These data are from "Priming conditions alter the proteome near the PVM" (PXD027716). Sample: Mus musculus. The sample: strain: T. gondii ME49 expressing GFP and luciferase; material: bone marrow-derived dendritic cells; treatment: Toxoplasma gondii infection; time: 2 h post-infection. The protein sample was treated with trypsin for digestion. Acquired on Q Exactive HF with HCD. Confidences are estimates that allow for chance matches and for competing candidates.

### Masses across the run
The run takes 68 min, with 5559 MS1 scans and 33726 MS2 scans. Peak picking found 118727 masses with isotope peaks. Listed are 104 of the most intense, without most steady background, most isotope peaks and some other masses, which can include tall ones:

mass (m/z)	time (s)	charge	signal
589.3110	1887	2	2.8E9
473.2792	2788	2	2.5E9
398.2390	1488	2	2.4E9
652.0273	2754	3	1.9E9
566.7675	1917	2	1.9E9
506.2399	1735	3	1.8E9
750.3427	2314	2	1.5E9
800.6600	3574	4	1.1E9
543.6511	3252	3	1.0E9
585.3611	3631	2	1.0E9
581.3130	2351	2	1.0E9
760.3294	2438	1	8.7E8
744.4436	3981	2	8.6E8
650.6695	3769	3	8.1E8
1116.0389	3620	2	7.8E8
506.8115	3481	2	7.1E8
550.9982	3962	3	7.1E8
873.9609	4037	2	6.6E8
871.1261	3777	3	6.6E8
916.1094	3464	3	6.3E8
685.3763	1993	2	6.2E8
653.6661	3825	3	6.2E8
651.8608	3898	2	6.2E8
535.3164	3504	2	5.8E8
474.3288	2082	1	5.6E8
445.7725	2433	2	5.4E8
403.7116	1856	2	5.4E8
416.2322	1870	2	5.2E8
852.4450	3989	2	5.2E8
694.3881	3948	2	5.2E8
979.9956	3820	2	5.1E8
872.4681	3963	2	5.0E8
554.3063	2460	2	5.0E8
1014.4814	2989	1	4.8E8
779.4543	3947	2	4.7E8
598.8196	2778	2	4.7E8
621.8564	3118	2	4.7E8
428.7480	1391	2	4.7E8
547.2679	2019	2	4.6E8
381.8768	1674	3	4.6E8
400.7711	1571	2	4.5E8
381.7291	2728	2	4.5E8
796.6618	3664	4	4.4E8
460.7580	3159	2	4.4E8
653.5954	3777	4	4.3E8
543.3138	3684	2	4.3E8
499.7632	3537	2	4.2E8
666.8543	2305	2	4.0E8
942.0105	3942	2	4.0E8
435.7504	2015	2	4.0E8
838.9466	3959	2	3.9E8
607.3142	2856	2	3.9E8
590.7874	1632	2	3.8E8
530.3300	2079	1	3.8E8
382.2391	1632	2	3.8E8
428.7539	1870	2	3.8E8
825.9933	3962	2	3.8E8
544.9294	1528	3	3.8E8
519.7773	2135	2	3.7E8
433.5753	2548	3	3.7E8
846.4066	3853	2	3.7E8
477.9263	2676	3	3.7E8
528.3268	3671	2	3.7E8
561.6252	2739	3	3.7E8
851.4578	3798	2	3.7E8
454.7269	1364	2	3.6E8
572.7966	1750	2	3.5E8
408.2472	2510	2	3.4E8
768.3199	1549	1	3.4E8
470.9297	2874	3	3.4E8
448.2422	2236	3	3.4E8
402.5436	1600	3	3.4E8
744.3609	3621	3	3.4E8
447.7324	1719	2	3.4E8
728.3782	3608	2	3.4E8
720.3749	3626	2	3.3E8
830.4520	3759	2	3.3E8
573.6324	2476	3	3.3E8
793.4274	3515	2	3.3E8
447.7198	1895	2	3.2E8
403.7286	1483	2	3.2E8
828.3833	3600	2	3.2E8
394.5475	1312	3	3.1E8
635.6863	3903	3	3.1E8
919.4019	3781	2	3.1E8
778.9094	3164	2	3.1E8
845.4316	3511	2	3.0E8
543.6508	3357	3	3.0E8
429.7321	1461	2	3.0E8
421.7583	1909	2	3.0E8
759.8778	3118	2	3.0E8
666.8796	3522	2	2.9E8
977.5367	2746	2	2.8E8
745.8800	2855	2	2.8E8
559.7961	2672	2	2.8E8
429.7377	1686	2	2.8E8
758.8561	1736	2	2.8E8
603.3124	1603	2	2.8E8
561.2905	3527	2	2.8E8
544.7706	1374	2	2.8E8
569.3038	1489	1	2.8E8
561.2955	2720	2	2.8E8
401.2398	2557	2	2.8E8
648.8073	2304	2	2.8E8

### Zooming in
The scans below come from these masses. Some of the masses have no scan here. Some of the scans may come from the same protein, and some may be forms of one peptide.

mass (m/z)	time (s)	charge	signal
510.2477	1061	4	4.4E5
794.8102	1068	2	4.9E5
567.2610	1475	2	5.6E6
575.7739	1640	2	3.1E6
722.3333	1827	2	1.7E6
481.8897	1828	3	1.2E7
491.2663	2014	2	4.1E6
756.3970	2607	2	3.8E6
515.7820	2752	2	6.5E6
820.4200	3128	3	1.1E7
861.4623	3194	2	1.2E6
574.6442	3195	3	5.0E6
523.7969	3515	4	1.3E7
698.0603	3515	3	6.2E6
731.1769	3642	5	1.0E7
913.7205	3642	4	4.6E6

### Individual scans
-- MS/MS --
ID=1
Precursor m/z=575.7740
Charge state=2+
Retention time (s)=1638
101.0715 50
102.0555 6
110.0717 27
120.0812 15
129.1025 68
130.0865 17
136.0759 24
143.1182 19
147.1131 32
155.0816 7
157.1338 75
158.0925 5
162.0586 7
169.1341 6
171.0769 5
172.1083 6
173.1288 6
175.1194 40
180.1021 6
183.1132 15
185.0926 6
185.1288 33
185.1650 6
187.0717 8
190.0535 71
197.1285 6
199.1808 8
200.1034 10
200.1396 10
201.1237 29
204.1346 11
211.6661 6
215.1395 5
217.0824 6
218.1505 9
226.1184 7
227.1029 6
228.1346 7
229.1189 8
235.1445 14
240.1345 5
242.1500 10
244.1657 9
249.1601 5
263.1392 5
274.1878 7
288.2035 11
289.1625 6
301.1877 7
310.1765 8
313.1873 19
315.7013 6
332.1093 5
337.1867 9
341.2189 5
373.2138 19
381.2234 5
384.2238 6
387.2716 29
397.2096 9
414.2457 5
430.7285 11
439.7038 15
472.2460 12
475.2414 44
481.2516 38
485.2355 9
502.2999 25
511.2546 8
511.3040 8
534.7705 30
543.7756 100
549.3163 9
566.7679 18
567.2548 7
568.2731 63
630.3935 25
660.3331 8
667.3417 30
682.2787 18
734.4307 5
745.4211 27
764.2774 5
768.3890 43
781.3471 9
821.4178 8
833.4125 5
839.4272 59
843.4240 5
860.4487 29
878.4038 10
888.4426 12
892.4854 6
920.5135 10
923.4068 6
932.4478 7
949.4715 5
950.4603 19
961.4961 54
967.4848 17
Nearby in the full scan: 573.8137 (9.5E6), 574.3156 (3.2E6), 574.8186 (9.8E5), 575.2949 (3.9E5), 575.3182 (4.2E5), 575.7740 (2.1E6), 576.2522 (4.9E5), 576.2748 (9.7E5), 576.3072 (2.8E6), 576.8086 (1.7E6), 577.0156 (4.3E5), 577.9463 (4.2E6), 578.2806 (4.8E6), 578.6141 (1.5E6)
Candidate sequences:
#1 [Acetyl]-M[Oxidation]TDDKDVLR | high, 99%
Interpreted peaks:
ion	m/z
y1-NH3+	158.0925
a1+	162.0586
y1+	175.1194
b1+	190.0535
b2-CH4SO+	227.1029
y2+	288.2035
y5++	315.7013
int TDD	332.1093
y6++	373.2138
y3+	387.2716
y7++	430.7285
y8-H2O++	472.2460
y8++	481.2516
y4+	502.2999
prec-CH4SO++	543.7756
prec-H2O++	566.7679
y5+	630.3935
y6+	745.4211
b6+	764.2774
y7-NH3+	843.4240
y7+	860.4487
y8+	961.4961
Further peaks fit a co-eluting peptide: ALQATVGNSYK (2+, m/z 576.31): y1+ 147.1131, b2+ 185.1288, y2+ 310.1765, b3+ 313.1873, b4+ 384.2238, y3+ 397.2096, y4+ 511.2546, y5+ 568.2731, y6+ 667.3417, y7+ 768.3890, y8+ 839.4272, y9+ 967.4848

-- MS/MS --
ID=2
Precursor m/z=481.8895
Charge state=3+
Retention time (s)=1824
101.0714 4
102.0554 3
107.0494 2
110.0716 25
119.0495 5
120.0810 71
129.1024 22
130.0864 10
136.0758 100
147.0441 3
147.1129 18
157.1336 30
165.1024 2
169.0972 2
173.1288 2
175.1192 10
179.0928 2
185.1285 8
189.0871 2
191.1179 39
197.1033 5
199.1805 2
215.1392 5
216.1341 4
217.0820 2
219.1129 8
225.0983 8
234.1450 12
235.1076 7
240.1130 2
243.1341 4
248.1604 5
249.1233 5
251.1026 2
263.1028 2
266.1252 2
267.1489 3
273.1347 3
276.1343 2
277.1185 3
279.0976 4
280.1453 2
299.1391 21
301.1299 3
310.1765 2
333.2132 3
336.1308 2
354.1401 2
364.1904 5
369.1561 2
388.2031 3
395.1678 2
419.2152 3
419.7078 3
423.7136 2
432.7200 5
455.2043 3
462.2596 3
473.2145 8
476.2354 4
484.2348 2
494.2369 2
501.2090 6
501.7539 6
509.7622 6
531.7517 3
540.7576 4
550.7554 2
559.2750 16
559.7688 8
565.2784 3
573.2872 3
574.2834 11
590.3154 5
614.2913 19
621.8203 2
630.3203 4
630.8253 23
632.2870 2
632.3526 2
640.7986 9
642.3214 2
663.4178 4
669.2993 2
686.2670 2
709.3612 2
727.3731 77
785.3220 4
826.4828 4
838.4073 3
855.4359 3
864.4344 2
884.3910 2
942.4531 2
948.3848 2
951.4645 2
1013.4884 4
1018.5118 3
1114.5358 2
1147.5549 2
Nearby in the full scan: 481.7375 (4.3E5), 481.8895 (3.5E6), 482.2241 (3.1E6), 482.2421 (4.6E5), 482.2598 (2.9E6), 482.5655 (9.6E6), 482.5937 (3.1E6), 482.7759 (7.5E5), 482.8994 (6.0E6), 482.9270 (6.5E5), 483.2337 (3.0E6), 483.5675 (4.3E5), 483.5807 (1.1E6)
Candidate sequences:
#1 YYDFQHQEVSK | high, 99%
Interpreted peaks:
ion	m/z
Imm-Q	101.0714
Imm-E	102.0554
Imm-H	110.0716
Imm-F	120.0810
y1-H2O+	129.1024
y1-NH3+	130.0864
Imm-Y	136.0758
y1+	147.1129
y2-H2O+	216.1341
y2+	234.1450
int DF-CO	235.1076
int YD-CO	251.1026
int DF	263.1028
int QH	266.1252
int FQ	276.1343
int YD	279.0976
a2+	299.1391
y3+	333.2132
y6++	364.1904
int HQE	395.1678
y7-H2O++	419.2152
y7-NH3++	419.7078
y4+	462.2596
int HQEV	494.2369
y8++	501.7539
y9-NH3++	550.7554
y5-NH3+	573.2872
y5+	590.3154
y10-NH3++	632.2870
y10++	640.7986
y6-H2O+	709.3612
y6+	727.3731
y7-NH3+	838.4073
y7+	855.4359

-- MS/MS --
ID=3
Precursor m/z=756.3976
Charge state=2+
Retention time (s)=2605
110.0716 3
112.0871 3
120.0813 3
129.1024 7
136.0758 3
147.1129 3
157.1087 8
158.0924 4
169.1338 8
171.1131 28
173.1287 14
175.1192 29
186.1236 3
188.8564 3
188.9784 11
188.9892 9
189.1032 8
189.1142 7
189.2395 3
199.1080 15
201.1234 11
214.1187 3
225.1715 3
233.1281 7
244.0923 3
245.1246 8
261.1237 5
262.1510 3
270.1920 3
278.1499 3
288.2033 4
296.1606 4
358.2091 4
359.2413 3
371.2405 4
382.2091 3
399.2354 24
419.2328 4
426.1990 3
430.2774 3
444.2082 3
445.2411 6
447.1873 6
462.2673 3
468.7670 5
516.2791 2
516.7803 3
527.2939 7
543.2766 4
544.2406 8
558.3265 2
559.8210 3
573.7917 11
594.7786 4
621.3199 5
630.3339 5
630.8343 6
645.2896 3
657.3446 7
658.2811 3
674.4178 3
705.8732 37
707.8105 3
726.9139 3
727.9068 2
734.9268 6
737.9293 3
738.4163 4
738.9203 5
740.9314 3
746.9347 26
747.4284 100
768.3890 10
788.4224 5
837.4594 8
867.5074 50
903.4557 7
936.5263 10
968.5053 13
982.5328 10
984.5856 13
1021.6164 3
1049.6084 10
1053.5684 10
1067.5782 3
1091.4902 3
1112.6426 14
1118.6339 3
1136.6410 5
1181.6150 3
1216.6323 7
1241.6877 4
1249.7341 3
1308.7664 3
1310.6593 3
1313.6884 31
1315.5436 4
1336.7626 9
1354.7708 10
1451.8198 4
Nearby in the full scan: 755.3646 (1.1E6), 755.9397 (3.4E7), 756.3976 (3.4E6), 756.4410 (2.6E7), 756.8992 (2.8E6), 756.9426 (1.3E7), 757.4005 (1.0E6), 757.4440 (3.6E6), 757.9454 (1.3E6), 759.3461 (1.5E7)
Candidate sequences:
#1 TPPYADPSLQAPVR | high, 99%
Interpreted peaks:
ion	m/z
Imm-R-NH3	112.0871
Imm-Y	136.0758
y1-H2O+	157.1087
y1-NH3+	158.0924
a2+	171.1131
y1+	175.1192
b2+	199.1080
b3-H2O+	278.1499
b3+	296.1606
y3+	371.2405
int PYAD	447.1873
y10++	527.2939
int PPYAD	544.2406
b6+	645.2896
y12++	657.3446
y13++	705.8732
y8+	867.5074
y9+	982.5328
y10+	1053.5684
y11+	1216.6323
y12+	1313.6884
Further peaks fit a co-eluting peptide: RLEQPNVVISLSR (2+, m/z 755.94): y2+ 262.1510, b2+ 270.1920, b3+ 399.2354, y4+ 462.2673, y6+ 674.4178, b7+ 837.4594, b8+ 936.5263, y9+ 984.5856, b9+ 1049.6084, y10+ 1112.6426, b10+ 1136.6410, y11+ 1241.6877, b11+ 1249.7341, b12+ 1336.7626, y12+ 1354.7708

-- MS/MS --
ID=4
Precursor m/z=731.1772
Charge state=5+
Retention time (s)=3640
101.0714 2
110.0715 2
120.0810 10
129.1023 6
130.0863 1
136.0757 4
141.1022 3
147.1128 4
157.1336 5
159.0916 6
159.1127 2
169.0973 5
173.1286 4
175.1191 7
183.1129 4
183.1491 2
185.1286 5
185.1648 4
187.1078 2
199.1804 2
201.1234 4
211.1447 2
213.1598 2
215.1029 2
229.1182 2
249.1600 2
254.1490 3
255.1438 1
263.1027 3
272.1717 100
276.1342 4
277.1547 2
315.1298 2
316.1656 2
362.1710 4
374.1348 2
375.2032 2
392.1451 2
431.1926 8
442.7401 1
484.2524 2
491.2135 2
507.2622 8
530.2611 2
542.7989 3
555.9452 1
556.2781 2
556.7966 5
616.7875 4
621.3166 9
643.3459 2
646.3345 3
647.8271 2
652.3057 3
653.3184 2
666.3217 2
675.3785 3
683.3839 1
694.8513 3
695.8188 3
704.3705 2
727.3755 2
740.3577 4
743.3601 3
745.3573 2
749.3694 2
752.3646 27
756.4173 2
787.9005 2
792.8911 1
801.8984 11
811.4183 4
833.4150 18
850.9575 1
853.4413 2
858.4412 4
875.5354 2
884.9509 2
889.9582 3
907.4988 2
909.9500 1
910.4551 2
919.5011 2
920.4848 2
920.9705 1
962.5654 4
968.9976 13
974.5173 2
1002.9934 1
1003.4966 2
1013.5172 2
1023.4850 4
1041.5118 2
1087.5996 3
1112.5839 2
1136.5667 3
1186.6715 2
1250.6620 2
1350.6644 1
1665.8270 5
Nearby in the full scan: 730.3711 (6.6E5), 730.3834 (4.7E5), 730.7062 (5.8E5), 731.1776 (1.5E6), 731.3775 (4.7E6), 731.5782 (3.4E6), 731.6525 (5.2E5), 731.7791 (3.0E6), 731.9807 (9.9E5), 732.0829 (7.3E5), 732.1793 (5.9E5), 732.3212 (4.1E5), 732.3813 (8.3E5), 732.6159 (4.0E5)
Candidate sequences:
#1 LSAPHLHQEVEFDVLPAFDVLGHVNTSSKPDPR | high, 99%
Interpreted peaks:
ion	m/z
Imm-Q	101.0714
Imm-H	110.0715
Imm-F	120.0810
int AP-CO	141.1022
int AP	169.0973
a2+	173.1286
y1+	175.1191
b2-H2O+	183.1129
int LP-CO	183.1491
int VL-CO	185.1648
int DV-CO	187.1078
b2+	201.1234
int LP	211.1447
int VL	213.1598
int DV	215.1029
int EV	229.1182
b3-H2O+	254.1490
y2-NH3+	255.1438
int FD	263.1027
y2+	272.1717
int PAF	316.1656
int FDV	362.1710
int EFD-H2O	374.1348
int EFD	392.1451
int PAFD	431.1926
b8++	442.7401
y4+	484.2524
int VEFD	491.2135
b9++	507.2622
int PAFDV	530.2611
b10++	556.7966
b11++	621.3166
int PAFDVL	643.3459
y18+++	646.3345
y12++	647.8271
b12++	694.8513
y13++	704.3705
b13-H2O++	743.3601
b13++	752.3646
b7+	756.4173
b14-H2O++	792.8911
b14++	801.8984
y15++	811.4183
b15++	858.4412
y16++	884.9509
y18++	968.9976
b9+	1013.5172
b10+	1112.5839

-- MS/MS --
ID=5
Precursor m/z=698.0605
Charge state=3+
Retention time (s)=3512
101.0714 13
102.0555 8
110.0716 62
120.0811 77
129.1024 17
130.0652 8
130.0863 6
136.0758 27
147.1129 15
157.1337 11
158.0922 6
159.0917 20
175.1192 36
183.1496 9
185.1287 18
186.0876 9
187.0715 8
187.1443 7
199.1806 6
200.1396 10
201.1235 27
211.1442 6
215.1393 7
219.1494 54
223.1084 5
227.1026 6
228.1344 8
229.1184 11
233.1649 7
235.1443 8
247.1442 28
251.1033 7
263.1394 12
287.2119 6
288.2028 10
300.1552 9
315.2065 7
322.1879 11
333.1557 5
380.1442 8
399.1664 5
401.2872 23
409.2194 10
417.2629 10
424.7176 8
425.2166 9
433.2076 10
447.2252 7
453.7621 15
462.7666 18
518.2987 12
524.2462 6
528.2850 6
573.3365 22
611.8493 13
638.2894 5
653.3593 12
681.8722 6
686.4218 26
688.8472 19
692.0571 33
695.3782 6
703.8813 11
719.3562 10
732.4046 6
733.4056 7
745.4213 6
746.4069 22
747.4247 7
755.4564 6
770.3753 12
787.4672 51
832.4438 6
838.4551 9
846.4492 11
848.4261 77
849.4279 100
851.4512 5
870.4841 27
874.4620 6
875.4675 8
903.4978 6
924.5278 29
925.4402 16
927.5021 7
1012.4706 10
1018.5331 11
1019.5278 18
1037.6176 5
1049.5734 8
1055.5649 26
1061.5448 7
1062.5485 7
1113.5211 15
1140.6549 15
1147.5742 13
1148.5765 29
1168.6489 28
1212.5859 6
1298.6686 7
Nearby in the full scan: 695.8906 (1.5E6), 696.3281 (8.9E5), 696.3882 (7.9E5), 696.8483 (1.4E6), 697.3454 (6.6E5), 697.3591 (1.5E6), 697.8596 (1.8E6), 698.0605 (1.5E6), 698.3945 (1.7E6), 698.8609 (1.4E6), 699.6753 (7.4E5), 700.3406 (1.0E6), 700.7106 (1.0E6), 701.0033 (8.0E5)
Candidate sequences:
#1 LFRPVAADGQLHTLGDLLR | high, 99%
Interpreted peaks:
ion	m/z
Imm-Q	101.0714
Imm-H	110.0716
Imm-F	120.0811
y1-NH3+	158.0922
y1+	175.1192
a2+	233.1649
y2+	288.2028
y3+	401.2872
int HTLG	409.2194
b3+	417.2629
y8-H2O++	453.7621
y8++	462.7666
b10++	528.2850
y5+	573.3365
y11++	611.8493
b12++	653.3593
y6+	686.4218
prec-H2O+++	692.0571
b13++	703.8813
b7+	755.4564
y7+	787.4672
y16++	838.4551
b16++	846.4492
b8+	870.4841
y8+	924.5278
b9+	927.5021
y9+	1037.6176
b10+	1055.5649
a11+	1140.6549
b11+	1168.6489

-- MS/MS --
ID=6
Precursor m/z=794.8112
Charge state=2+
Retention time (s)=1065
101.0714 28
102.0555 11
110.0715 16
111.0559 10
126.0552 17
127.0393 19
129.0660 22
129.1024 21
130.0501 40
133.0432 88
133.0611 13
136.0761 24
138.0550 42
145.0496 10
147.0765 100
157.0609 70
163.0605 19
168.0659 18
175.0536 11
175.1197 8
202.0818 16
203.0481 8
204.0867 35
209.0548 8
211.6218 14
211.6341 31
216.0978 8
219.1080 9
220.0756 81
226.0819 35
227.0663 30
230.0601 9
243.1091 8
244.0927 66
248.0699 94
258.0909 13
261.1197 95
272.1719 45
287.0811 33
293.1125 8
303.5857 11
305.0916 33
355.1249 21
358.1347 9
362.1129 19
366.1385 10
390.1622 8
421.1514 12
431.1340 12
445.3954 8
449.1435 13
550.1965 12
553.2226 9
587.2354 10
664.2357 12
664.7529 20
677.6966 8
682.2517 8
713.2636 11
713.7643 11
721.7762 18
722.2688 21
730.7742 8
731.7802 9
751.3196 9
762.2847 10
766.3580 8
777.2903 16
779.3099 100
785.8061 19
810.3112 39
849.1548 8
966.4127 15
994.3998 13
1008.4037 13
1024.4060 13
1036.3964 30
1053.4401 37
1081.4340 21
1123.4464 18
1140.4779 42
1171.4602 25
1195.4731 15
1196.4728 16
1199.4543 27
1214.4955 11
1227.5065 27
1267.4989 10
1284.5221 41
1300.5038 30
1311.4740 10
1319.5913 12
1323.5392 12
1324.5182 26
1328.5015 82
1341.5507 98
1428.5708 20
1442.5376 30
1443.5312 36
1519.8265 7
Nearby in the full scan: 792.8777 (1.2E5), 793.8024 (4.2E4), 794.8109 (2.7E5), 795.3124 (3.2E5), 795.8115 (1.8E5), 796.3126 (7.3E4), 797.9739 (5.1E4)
Candidate sequences:
#1 C[Carbamidomethyl]SGGSSSRPC[Carbamidomethyl]YENQ | high, 99%
Interpreted peaks:
ion	m/z
Imm-Q	101.0714
Imm-E	102.0555
y1-H2O+	129.0660
y1-NH3+	130.0501
a1+	133.0432
Imm-Y	136.0761
y1+	147.0765
int SGG	202.0818
a2+	220.0756
b2-H2O+	230.0601
y2-H2O+	243.1091
y2-NH3+	244.0927
b2+	248.0699
int PC[Carbamidomethyl]	258.0909
y2+	261.1197
b3-H2O+	287.0811
int YE	293.1125
b3+	305.0916
b4+	362.1129
y3+	390.1622
a5+	421.1514
b5-H2O+	431.1340
b5+	449.1435
int PC[Carbamidomethyl]YE	550.1965
y4+	553.2226
int PC[Carbamidomethyl]YEN	664.2357
b12++	664.7529
y5+	713.2636
b13++	721.7762
a8+	751.3196
b8-NH3+	762.2847
b8+	779.3099
prec-H2O++	785.8061
y6+	810.3112
y7+	966.4127
a10+	1008.4037
b10+	1036.3964
y8+	1053.4401
y9-NH3+	1123.4464
y9+	1140.4779
a11+	1171.4602
b11+	1199.4543
y10+	1227.5065
y11-NH3+	1267.4989
y11+	1284.5221
a12+	1300.5038
b12-NH3+	1311.4740
y12-H2O+	1323.5392
y12-NH3+	1324.5182
b12+	1328.5015
y12+	1341.5507
y13+	1428.5708
b13+	1442.5376
b13+ iso1	1443.5312

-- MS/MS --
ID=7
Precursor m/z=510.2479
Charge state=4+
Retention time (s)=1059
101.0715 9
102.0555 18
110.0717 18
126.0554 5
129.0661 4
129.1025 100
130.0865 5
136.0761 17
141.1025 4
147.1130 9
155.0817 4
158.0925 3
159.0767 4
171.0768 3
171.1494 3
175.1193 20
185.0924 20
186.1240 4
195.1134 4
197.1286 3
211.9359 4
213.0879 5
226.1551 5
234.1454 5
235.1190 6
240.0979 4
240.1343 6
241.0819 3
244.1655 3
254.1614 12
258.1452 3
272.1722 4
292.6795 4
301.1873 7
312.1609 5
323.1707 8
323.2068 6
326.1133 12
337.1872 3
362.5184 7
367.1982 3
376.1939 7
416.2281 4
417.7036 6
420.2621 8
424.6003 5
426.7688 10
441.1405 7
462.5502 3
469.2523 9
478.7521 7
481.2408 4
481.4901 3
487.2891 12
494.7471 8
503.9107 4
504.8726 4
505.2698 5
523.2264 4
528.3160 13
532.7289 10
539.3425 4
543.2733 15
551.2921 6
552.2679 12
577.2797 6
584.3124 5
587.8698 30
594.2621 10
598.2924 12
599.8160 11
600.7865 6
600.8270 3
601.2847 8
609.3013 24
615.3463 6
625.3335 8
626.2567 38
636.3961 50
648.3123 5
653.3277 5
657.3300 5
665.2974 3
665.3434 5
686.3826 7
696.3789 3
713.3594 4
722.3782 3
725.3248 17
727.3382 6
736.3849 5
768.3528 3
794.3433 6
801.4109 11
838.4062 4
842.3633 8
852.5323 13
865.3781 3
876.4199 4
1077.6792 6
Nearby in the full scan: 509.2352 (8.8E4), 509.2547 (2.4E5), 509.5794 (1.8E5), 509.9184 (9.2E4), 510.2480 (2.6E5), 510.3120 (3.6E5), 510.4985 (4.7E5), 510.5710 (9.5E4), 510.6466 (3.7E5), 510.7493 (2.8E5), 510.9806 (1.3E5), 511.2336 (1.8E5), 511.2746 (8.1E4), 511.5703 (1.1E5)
Candidate sequences:
#1 DPPHRPHPHELVGKDC[Trioxidation]R | fairly high, 90%
Interpreted peaks:
ion	m/z
Imm-E	102.0555
Imm-H	110.0717
y1-NH3+	158.0925
y1+	175.1193
a2+	185.0924
b2+	213.0879
b8+++	312.1609
y2+	326.1133
y3+	441.1405
y16++++	481.4901
b10++	600.7865
y10++	601.2847
y15+++	609.3013
int PHRPH	625.3335
y5+	626.2567
b11++	657.3300
y6+	725.3248
y7+	838.4062

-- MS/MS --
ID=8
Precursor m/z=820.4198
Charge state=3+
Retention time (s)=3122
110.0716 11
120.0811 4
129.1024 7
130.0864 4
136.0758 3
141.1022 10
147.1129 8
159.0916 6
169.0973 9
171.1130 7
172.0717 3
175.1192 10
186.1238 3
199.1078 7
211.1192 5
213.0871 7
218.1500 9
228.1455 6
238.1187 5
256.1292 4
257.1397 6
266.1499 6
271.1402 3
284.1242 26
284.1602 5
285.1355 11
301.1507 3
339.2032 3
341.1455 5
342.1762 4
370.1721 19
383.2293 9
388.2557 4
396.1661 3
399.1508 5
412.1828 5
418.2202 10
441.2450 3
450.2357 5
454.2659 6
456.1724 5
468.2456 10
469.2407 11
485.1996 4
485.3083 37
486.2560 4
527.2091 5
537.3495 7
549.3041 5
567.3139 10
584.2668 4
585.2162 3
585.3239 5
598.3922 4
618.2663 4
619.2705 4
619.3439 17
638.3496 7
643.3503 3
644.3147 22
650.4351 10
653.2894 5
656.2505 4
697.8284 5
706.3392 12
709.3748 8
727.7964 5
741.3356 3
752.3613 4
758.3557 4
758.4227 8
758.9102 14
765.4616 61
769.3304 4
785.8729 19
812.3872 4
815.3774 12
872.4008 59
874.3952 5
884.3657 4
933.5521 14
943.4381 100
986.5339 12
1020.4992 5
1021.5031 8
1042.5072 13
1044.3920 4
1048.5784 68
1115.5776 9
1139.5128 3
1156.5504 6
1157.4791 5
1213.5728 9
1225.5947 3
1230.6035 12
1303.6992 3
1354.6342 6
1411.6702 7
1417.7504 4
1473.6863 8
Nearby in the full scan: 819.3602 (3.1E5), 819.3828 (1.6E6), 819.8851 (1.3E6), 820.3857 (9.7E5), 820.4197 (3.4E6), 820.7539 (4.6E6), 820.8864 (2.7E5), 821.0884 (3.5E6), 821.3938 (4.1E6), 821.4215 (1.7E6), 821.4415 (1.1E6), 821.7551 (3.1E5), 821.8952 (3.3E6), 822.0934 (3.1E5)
Candidate sequences:
#1 ARPVILDPADPTGNVAGGNPEGWR | high, 99%
Interpreted peaks:
ion	m/z
int PA-CO	141.1022
Imm-W	159.0916
int PA	169.0973
int VA	171.1130
int GN	172.0717
y1+	175.1192
int PT	199.1078
b2-NH3+	211.1192
int DP	213.0871
b2+	228.1455
int PTG-H2O	238.1187
int PTG	256.1292
int GNV	271.1402
int DPA	284.1242
int NPE	341.1455
int GNVA	342.1762
int PTGN	370.1721
int DPAD	399.1508
y3+	418.2202
int PTGNV	469.2407
b5+	537.3495
b13-H2O++	643.3503
y5+	644.3147
b6+	650.4351
y14-NH3++	697.8284
y14++	706.3392
b14++	709.3748
y6-NH3+	741.3356
y6+	758.3557
b15++	758.9102
b7+	765.4616
y7+	815.3774
y8+	872.4008
b9+	933.5521
y9+	943.4381
y10+	1042.5072
b10+	1048.5784
y11-NH3+	1139.5128
y11+	1156.5504
y12+	1213.5728
b13+	1303.6992
y14+	1411.6702
b14+	1417.7504

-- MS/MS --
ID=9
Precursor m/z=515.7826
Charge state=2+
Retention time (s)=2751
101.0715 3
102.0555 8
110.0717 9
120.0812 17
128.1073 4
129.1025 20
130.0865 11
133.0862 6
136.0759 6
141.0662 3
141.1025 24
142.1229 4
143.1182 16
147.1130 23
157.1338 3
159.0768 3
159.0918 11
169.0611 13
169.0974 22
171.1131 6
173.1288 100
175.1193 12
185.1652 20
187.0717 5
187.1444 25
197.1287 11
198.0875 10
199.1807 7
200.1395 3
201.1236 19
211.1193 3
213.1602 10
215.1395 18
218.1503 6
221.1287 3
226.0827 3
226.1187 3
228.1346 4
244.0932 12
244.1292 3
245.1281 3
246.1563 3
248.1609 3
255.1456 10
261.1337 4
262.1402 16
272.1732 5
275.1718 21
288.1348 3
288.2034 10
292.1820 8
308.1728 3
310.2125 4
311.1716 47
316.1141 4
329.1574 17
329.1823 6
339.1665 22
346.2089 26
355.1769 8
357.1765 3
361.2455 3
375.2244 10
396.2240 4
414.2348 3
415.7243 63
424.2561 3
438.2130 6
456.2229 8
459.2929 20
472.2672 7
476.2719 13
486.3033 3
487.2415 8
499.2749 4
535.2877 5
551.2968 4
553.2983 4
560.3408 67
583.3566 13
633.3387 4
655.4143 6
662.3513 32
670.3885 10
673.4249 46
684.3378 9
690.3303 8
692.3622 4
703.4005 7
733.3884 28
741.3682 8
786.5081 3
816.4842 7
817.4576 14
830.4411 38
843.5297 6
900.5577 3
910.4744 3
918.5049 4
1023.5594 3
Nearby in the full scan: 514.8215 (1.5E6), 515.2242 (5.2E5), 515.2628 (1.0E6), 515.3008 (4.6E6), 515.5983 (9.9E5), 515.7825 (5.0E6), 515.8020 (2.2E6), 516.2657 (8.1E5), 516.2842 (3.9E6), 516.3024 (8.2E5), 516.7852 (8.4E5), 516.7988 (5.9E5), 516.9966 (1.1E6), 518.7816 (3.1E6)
Candidate sequences:
#1 SIPAWTLDK | high, 99%
Interpreted peaks:
ion	m/z
y1-H2O+	129.1025
y1-NH3+	130.0865
y1+	147.1130
Imm-W	159.0918
a2+	173.1288
b2+	201.1236
y2-H2O+	244.1292
y2+	262.1402
int PAW	355.1769
y3+	375.2244
y7++	415.7243
int PAWT	456.2229
y8++	472.2672
y4+	476.2719
y5+	662.3513
int PAWTLD	684.3378
y6+	733.3884
y7+	830.4411
Further peaks fit a co-eluting peptide: EGGLLTLAGAK (2+, m/z 515.30): b2+ 187.0717, y2+ 218.1503, b3+ 244.0932, y3+ 275.1718, y4+ 346.2089, b4+ 357.1765, y5+ 459.2929, y6+ 560.3408, y7+ 673.4249, y8+ 786.5081, y9+ 843.5297, y10+ 900.5577

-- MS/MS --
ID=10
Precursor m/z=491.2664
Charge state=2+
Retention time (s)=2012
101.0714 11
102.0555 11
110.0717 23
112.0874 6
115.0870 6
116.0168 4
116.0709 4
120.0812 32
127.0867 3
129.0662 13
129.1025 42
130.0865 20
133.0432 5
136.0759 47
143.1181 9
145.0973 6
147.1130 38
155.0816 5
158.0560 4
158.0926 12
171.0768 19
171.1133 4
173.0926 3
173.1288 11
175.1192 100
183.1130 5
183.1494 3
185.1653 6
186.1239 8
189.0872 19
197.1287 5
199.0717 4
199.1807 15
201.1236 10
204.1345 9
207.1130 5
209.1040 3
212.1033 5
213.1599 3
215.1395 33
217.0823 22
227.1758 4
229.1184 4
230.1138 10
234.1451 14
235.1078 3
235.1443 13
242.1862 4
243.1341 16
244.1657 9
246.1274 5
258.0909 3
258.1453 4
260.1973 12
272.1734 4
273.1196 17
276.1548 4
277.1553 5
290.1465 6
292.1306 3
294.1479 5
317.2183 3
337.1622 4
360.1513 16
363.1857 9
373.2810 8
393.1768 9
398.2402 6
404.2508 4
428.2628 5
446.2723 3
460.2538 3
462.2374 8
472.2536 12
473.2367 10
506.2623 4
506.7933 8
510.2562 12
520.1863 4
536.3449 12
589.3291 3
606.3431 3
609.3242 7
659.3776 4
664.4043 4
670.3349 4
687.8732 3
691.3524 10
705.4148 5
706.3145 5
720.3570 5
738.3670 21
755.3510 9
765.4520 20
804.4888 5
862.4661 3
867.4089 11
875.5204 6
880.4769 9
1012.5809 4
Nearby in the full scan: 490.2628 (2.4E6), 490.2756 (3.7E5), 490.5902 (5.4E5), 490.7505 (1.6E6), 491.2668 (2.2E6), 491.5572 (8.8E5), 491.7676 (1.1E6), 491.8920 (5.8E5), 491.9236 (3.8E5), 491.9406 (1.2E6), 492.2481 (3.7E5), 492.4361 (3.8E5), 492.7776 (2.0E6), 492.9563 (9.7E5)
Candidate sequences:
#1 TDTQYLLK | high, 99%
Interpreted peaks:
ion	m/z
Imm-Q	101.0714
y1-H2O+	129.1025
y1-NH3+	130.0865
Imm-Y	136.0759
y1+	147.1130
a2+	189.0872
b2-H2O+	199.0717
b2+	217.0823
y2-H2O+	242.1862
y2+	260.1973
y3+	373.2810
int TQY	393.1768
int TQYL	506.2623
y4+	536.3449
y5+	664.4043
y6+	765.4520
y7-H2O+	862.4661
y7+	880.4769
Further peaks fit a co-eluting peptide: VYAQHAVSTLGISK (3+, m/z 491.94): y2+ 234.1451, y4+ 404.2508, b4+ 462.2374, b6+ 670.3349, y7+ 705.4148, y8+ 804.4888, y9+ 875.5204, y10+ 1012.5809

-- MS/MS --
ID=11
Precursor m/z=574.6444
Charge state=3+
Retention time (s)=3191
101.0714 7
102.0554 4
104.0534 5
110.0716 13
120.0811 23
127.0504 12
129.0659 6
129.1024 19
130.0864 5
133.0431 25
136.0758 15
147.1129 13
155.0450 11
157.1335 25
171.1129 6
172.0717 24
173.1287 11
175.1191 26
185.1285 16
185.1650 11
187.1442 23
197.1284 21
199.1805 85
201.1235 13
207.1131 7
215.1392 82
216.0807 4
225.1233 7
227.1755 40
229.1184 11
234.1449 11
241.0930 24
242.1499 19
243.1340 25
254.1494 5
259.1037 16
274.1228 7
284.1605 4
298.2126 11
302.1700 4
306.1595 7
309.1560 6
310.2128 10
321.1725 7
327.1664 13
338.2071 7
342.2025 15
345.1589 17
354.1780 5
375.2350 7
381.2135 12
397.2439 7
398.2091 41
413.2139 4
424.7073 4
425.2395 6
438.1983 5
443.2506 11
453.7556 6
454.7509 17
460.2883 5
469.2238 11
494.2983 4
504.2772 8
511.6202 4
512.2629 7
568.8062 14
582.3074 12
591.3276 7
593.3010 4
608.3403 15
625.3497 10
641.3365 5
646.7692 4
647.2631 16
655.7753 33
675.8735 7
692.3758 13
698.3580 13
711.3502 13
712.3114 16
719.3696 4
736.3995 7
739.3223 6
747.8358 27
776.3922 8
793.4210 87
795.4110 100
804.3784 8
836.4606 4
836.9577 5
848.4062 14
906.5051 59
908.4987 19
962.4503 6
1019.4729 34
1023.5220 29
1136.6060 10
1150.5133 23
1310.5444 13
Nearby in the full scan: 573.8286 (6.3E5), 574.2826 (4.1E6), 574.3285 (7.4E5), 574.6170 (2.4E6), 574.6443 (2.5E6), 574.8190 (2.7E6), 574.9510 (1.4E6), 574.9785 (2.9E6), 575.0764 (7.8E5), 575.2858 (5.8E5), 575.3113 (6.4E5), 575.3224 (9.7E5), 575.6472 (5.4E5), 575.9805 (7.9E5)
Candidate sequences:
#1 GNSLTLIDLPGHESLR | high, 99%
Interpreted peaks:
ion	m/z
Imm-E	102.0554
Imm-H	110.0716
b2-NH3+	155.0450
b2+	172.0717
y1+	175.1191
b3-H2O+	241.0930
b3+	259.1037
int SLT-H2O	284.1605
int SLT	302.1700
y5++	321.1725
int LID	342.2025
b4-H2O+	354.1780
y3+	375.2350
y7++	398.2091
int TLID	443.2506
y8++	454.7509
y4+	504.2772
y9++	512.2629
y10++	568.8062
y11++	625.3497
y5+	641.3365
y12++	675.8735
y6+	698.3580
y7+	795.4110
y8+	908.4987
y9+	1023.5220
y10+	1136.6060
Further peaks fit a co-eluting peptide: ILALC[Carbamidomethyl]MGNHELYMR (3+, m/z 574.28): b2+ 227.1755, b3+ 298.2126, y2+ 306.1595, y3+ 469.2238, y4+ 582.3074, y5+ 711.3502, y6+ 848.4062, y7+ 962.4503, y8+ 1019.4729, y9+ 1150.5133, y10+ 1310.5444

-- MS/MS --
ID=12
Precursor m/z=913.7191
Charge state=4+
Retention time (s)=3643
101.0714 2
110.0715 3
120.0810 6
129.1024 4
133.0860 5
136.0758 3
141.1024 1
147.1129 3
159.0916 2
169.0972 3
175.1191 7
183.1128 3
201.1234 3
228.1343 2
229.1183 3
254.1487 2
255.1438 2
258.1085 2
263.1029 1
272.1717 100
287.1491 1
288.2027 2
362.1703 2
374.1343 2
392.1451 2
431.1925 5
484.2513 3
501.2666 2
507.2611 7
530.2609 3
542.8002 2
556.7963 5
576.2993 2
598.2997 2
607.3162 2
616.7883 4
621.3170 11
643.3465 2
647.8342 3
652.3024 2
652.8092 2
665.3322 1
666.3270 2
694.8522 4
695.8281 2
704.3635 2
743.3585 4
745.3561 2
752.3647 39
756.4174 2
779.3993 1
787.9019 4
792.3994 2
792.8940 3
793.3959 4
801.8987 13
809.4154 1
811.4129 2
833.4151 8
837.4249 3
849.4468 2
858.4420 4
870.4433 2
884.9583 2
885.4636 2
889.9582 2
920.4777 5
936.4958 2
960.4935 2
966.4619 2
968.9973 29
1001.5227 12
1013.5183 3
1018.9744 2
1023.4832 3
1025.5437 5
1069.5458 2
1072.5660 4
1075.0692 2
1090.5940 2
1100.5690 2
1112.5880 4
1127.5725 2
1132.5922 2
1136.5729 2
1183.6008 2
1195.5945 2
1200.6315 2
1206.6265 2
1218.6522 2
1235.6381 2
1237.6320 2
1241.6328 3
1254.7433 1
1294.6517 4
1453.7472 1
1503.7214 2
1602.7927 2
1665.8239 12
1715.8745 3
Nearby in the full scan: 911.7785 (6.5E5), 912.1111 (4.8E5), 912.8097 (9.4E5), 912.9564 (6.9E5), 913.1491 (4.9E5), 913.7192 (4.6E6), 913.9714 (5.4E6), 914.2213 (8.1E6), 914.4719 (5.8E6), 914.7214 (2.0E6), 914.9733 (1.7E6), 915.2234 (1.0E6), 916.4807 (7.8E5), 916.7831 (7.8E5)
The same neutral mass as scan 4, at another charge and at about the same time. The peaks in common include scan 4's b15++, y1+, y2+, y4+, y12++, y15++, y16++ and y18++.
Candidate sequences:
#1 LSAPHLHQEVEFDVLPAFDVLGHVNTSSKPDPR | high, 99%
Interpreted peaks:
ion	m/z
Imm-Q	101.0714
Imm-H	110.0715
Imm-F	120.0810
int AP-CO	141.1024
int AP	169.0972
y1+	175.1191
b2-H2O+	183.1128
b2+	201.1234
int EV	229.1183
b3-H2O+	254.1487
y2-NH3+	255.1438
int QE	258.1085
int FD	263.1029
y2+	272.1717
int FDV	362.1703
int EFD-H2O	374.1343
int EFD	392.1451
int PAFD	431.1925
y4+	484.2513
b9++	507.2611
int PAFDV	530.2609
b10++	556.7963
b11++	621.3170
int PAFDVL	643.3465
y12++	647.8342
b12++	694.8522
b13-H2O++	743.3585
b13++	752.3647
b7+	756.4174
b14-H2O++	792.8940
b14-H2O++ iso1	793.3959
b14++	801.8987
y15++	811.4129
b15++	858.4420
y16++	884.9583
y16++ iso1	885.4636
y17++	920.4777
y18-NH3++	960.4935
y18++	968.9973
b9+	1013.5183
y19++	1025.5437
y20++	1075.0692
y10+	1100.5690
b10+	1112.5880
b31+++	1127.5725
y21++	1132.5922
y11+	1237.6320
b11+	1241.6328
y12+	1294.6517
b13+	1503.7214
b14+	1602.7927
b15+	1715.8745

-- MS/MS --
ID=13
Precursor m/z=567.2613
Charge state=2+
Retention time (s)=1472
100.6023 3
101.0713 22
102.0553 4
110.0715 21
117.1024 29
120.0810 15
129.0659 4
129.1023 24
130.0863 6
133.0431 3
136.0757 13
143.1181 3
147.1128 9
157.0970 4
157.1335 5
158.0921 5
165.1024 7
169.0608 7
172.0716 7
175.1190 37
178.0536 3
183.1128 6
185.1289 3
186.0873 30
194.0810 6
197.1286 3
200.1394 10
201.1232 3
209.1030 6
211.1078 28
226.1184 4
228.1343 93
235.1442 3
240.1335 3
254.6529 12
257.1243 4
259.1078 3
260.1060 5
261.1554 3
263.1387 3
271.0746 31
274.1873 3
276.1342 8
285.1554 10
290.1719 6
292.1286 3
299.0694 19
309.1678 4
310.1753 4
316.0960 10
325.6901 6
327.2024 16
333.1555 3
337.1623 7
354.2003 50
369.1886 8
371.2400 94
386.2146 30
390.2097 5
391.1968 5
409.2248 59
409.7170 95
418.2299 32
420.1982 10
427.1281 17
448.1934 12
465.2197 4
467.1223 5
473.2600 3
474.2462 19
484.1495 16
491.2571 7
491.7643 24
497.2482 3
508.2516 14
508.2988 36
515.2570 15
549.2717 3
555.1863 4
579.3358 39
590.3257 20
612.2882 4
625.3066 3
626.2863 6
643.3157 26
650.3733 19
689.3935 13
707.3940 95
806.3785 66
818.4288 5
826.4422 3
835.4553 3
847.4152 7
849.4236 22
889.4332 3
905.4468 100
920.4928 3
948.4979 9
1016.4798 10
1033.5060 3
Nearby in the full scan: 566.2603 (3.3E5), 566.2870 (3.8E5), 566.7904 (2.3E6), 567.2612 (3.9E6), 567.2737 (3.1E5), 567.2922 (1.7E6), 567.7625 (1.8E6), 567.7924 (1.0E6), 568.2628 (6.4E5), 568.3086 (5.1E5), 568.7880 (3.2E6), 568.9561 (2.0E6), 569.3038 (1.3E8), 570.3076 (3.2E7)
Candidate sequences:
#1 C[Trioxidation]FQGAAHPVR | fairly high, 90%
Interpreted peaks:
ion	m/z
Imm-Q	101.0713
Imm-H	110.0715
Imm-F	120.0810
int GA	129.0659
y1-NH3+	158.0921
y1+	175.1190
int QG	186.0873
int PV	197.1286
int AH	209.1030
int QGA	257.1243
a2+	271.0746
y2+	274.1873
int FQ	276.1342
y5++	290.1719
b2+	299.0694
y6++	325.6901
int FQG	333.1555
int GAAH	337.1623
y7++	354.2003
y3+	371.2400
y8-NH3++	409.7170
y8++	418.2299
b3+	427.1281
b4-NH3+	467.1223
b4+	484.1495
y9++	491.7643
y4+	508.2988
b5+	555.1863
y5+	579.3358
y6+	650.3733
y7+	707.3940
y8-NH3+	818.4288
y8+	835.4553

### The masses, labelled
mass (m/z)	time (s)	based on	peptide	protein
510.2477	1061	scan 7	DPPHRPHPHELVGKDC[Trioxidation]R	Rela
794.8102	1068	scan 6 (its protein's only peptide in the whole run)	C[Carbamidomethyl]SGGSSSRPC[Carbamidomethyl]YENQ	Cd300c2 (rests on one peptide)
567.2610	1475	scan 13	C[Trioxidation]FQGAAHPVR	Oas1a (or a close relative)
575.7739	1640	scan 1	[Acetyl]-M[Oxidation]TDDKDVLR	Atg5
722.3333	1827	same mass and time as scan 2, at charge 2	YYDFQHQEVSK	Oas1a
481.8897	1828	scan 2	YYDFQHQEVSK	Oas1a
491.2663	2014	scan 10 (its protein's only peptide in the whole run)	TDTQYLLK	Serpinb8 (rests on one peptide)
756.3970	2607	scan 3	TPPYADPSLQAPVR	Rela
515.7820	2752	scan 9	SIPAWTLDK	Oas1a
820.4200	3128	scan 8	ARPVILDPADPTGNVAGGNPEGWR	Oas1a
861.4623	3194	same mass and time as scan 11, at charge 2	GNSLTLIDLPGHESLR	Srprb
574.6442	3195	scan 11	GNSLTLIDLPGHESLR	Srprb
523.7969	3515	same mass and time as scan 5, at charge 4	LFRPVAADGQLHTLGDLLR	Atg5
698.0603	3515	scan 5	LFRPVAADGQLHTLGDLLR	Atg5
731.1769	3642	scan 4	LSAPHLHQEVEFDVLPAFDVLGHVNTSSKPDPR	Oas1a
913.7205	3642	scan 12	LSAPHLHQEVEFDVLPAFDVLGHVNTSSKPDPR	Oas1a

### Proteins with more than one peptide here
- Scans 1 and 5: 2 peptides of Autophagy protein 5 (Atg5, Q99J83). These scans cover residues 1-9 and 202-220 of its 275 residues.
- Scans 2, 4, 8, 9, 12 and 13: 5 peptides of 2'-5'-oligoadenylate synthase 1A (Oas1a, P11928). These scans cover residues 7-15, 46-55, 137-169, 277-287 and 296-319 of its 367 residues. 1 of the peptides could also come from a close relative.
- Scans 3 and 7: 2 peptides of Transcription factor p65 (Rela, Q04207). These scans cover residues 80-96 and 254-267 of its 549 residues.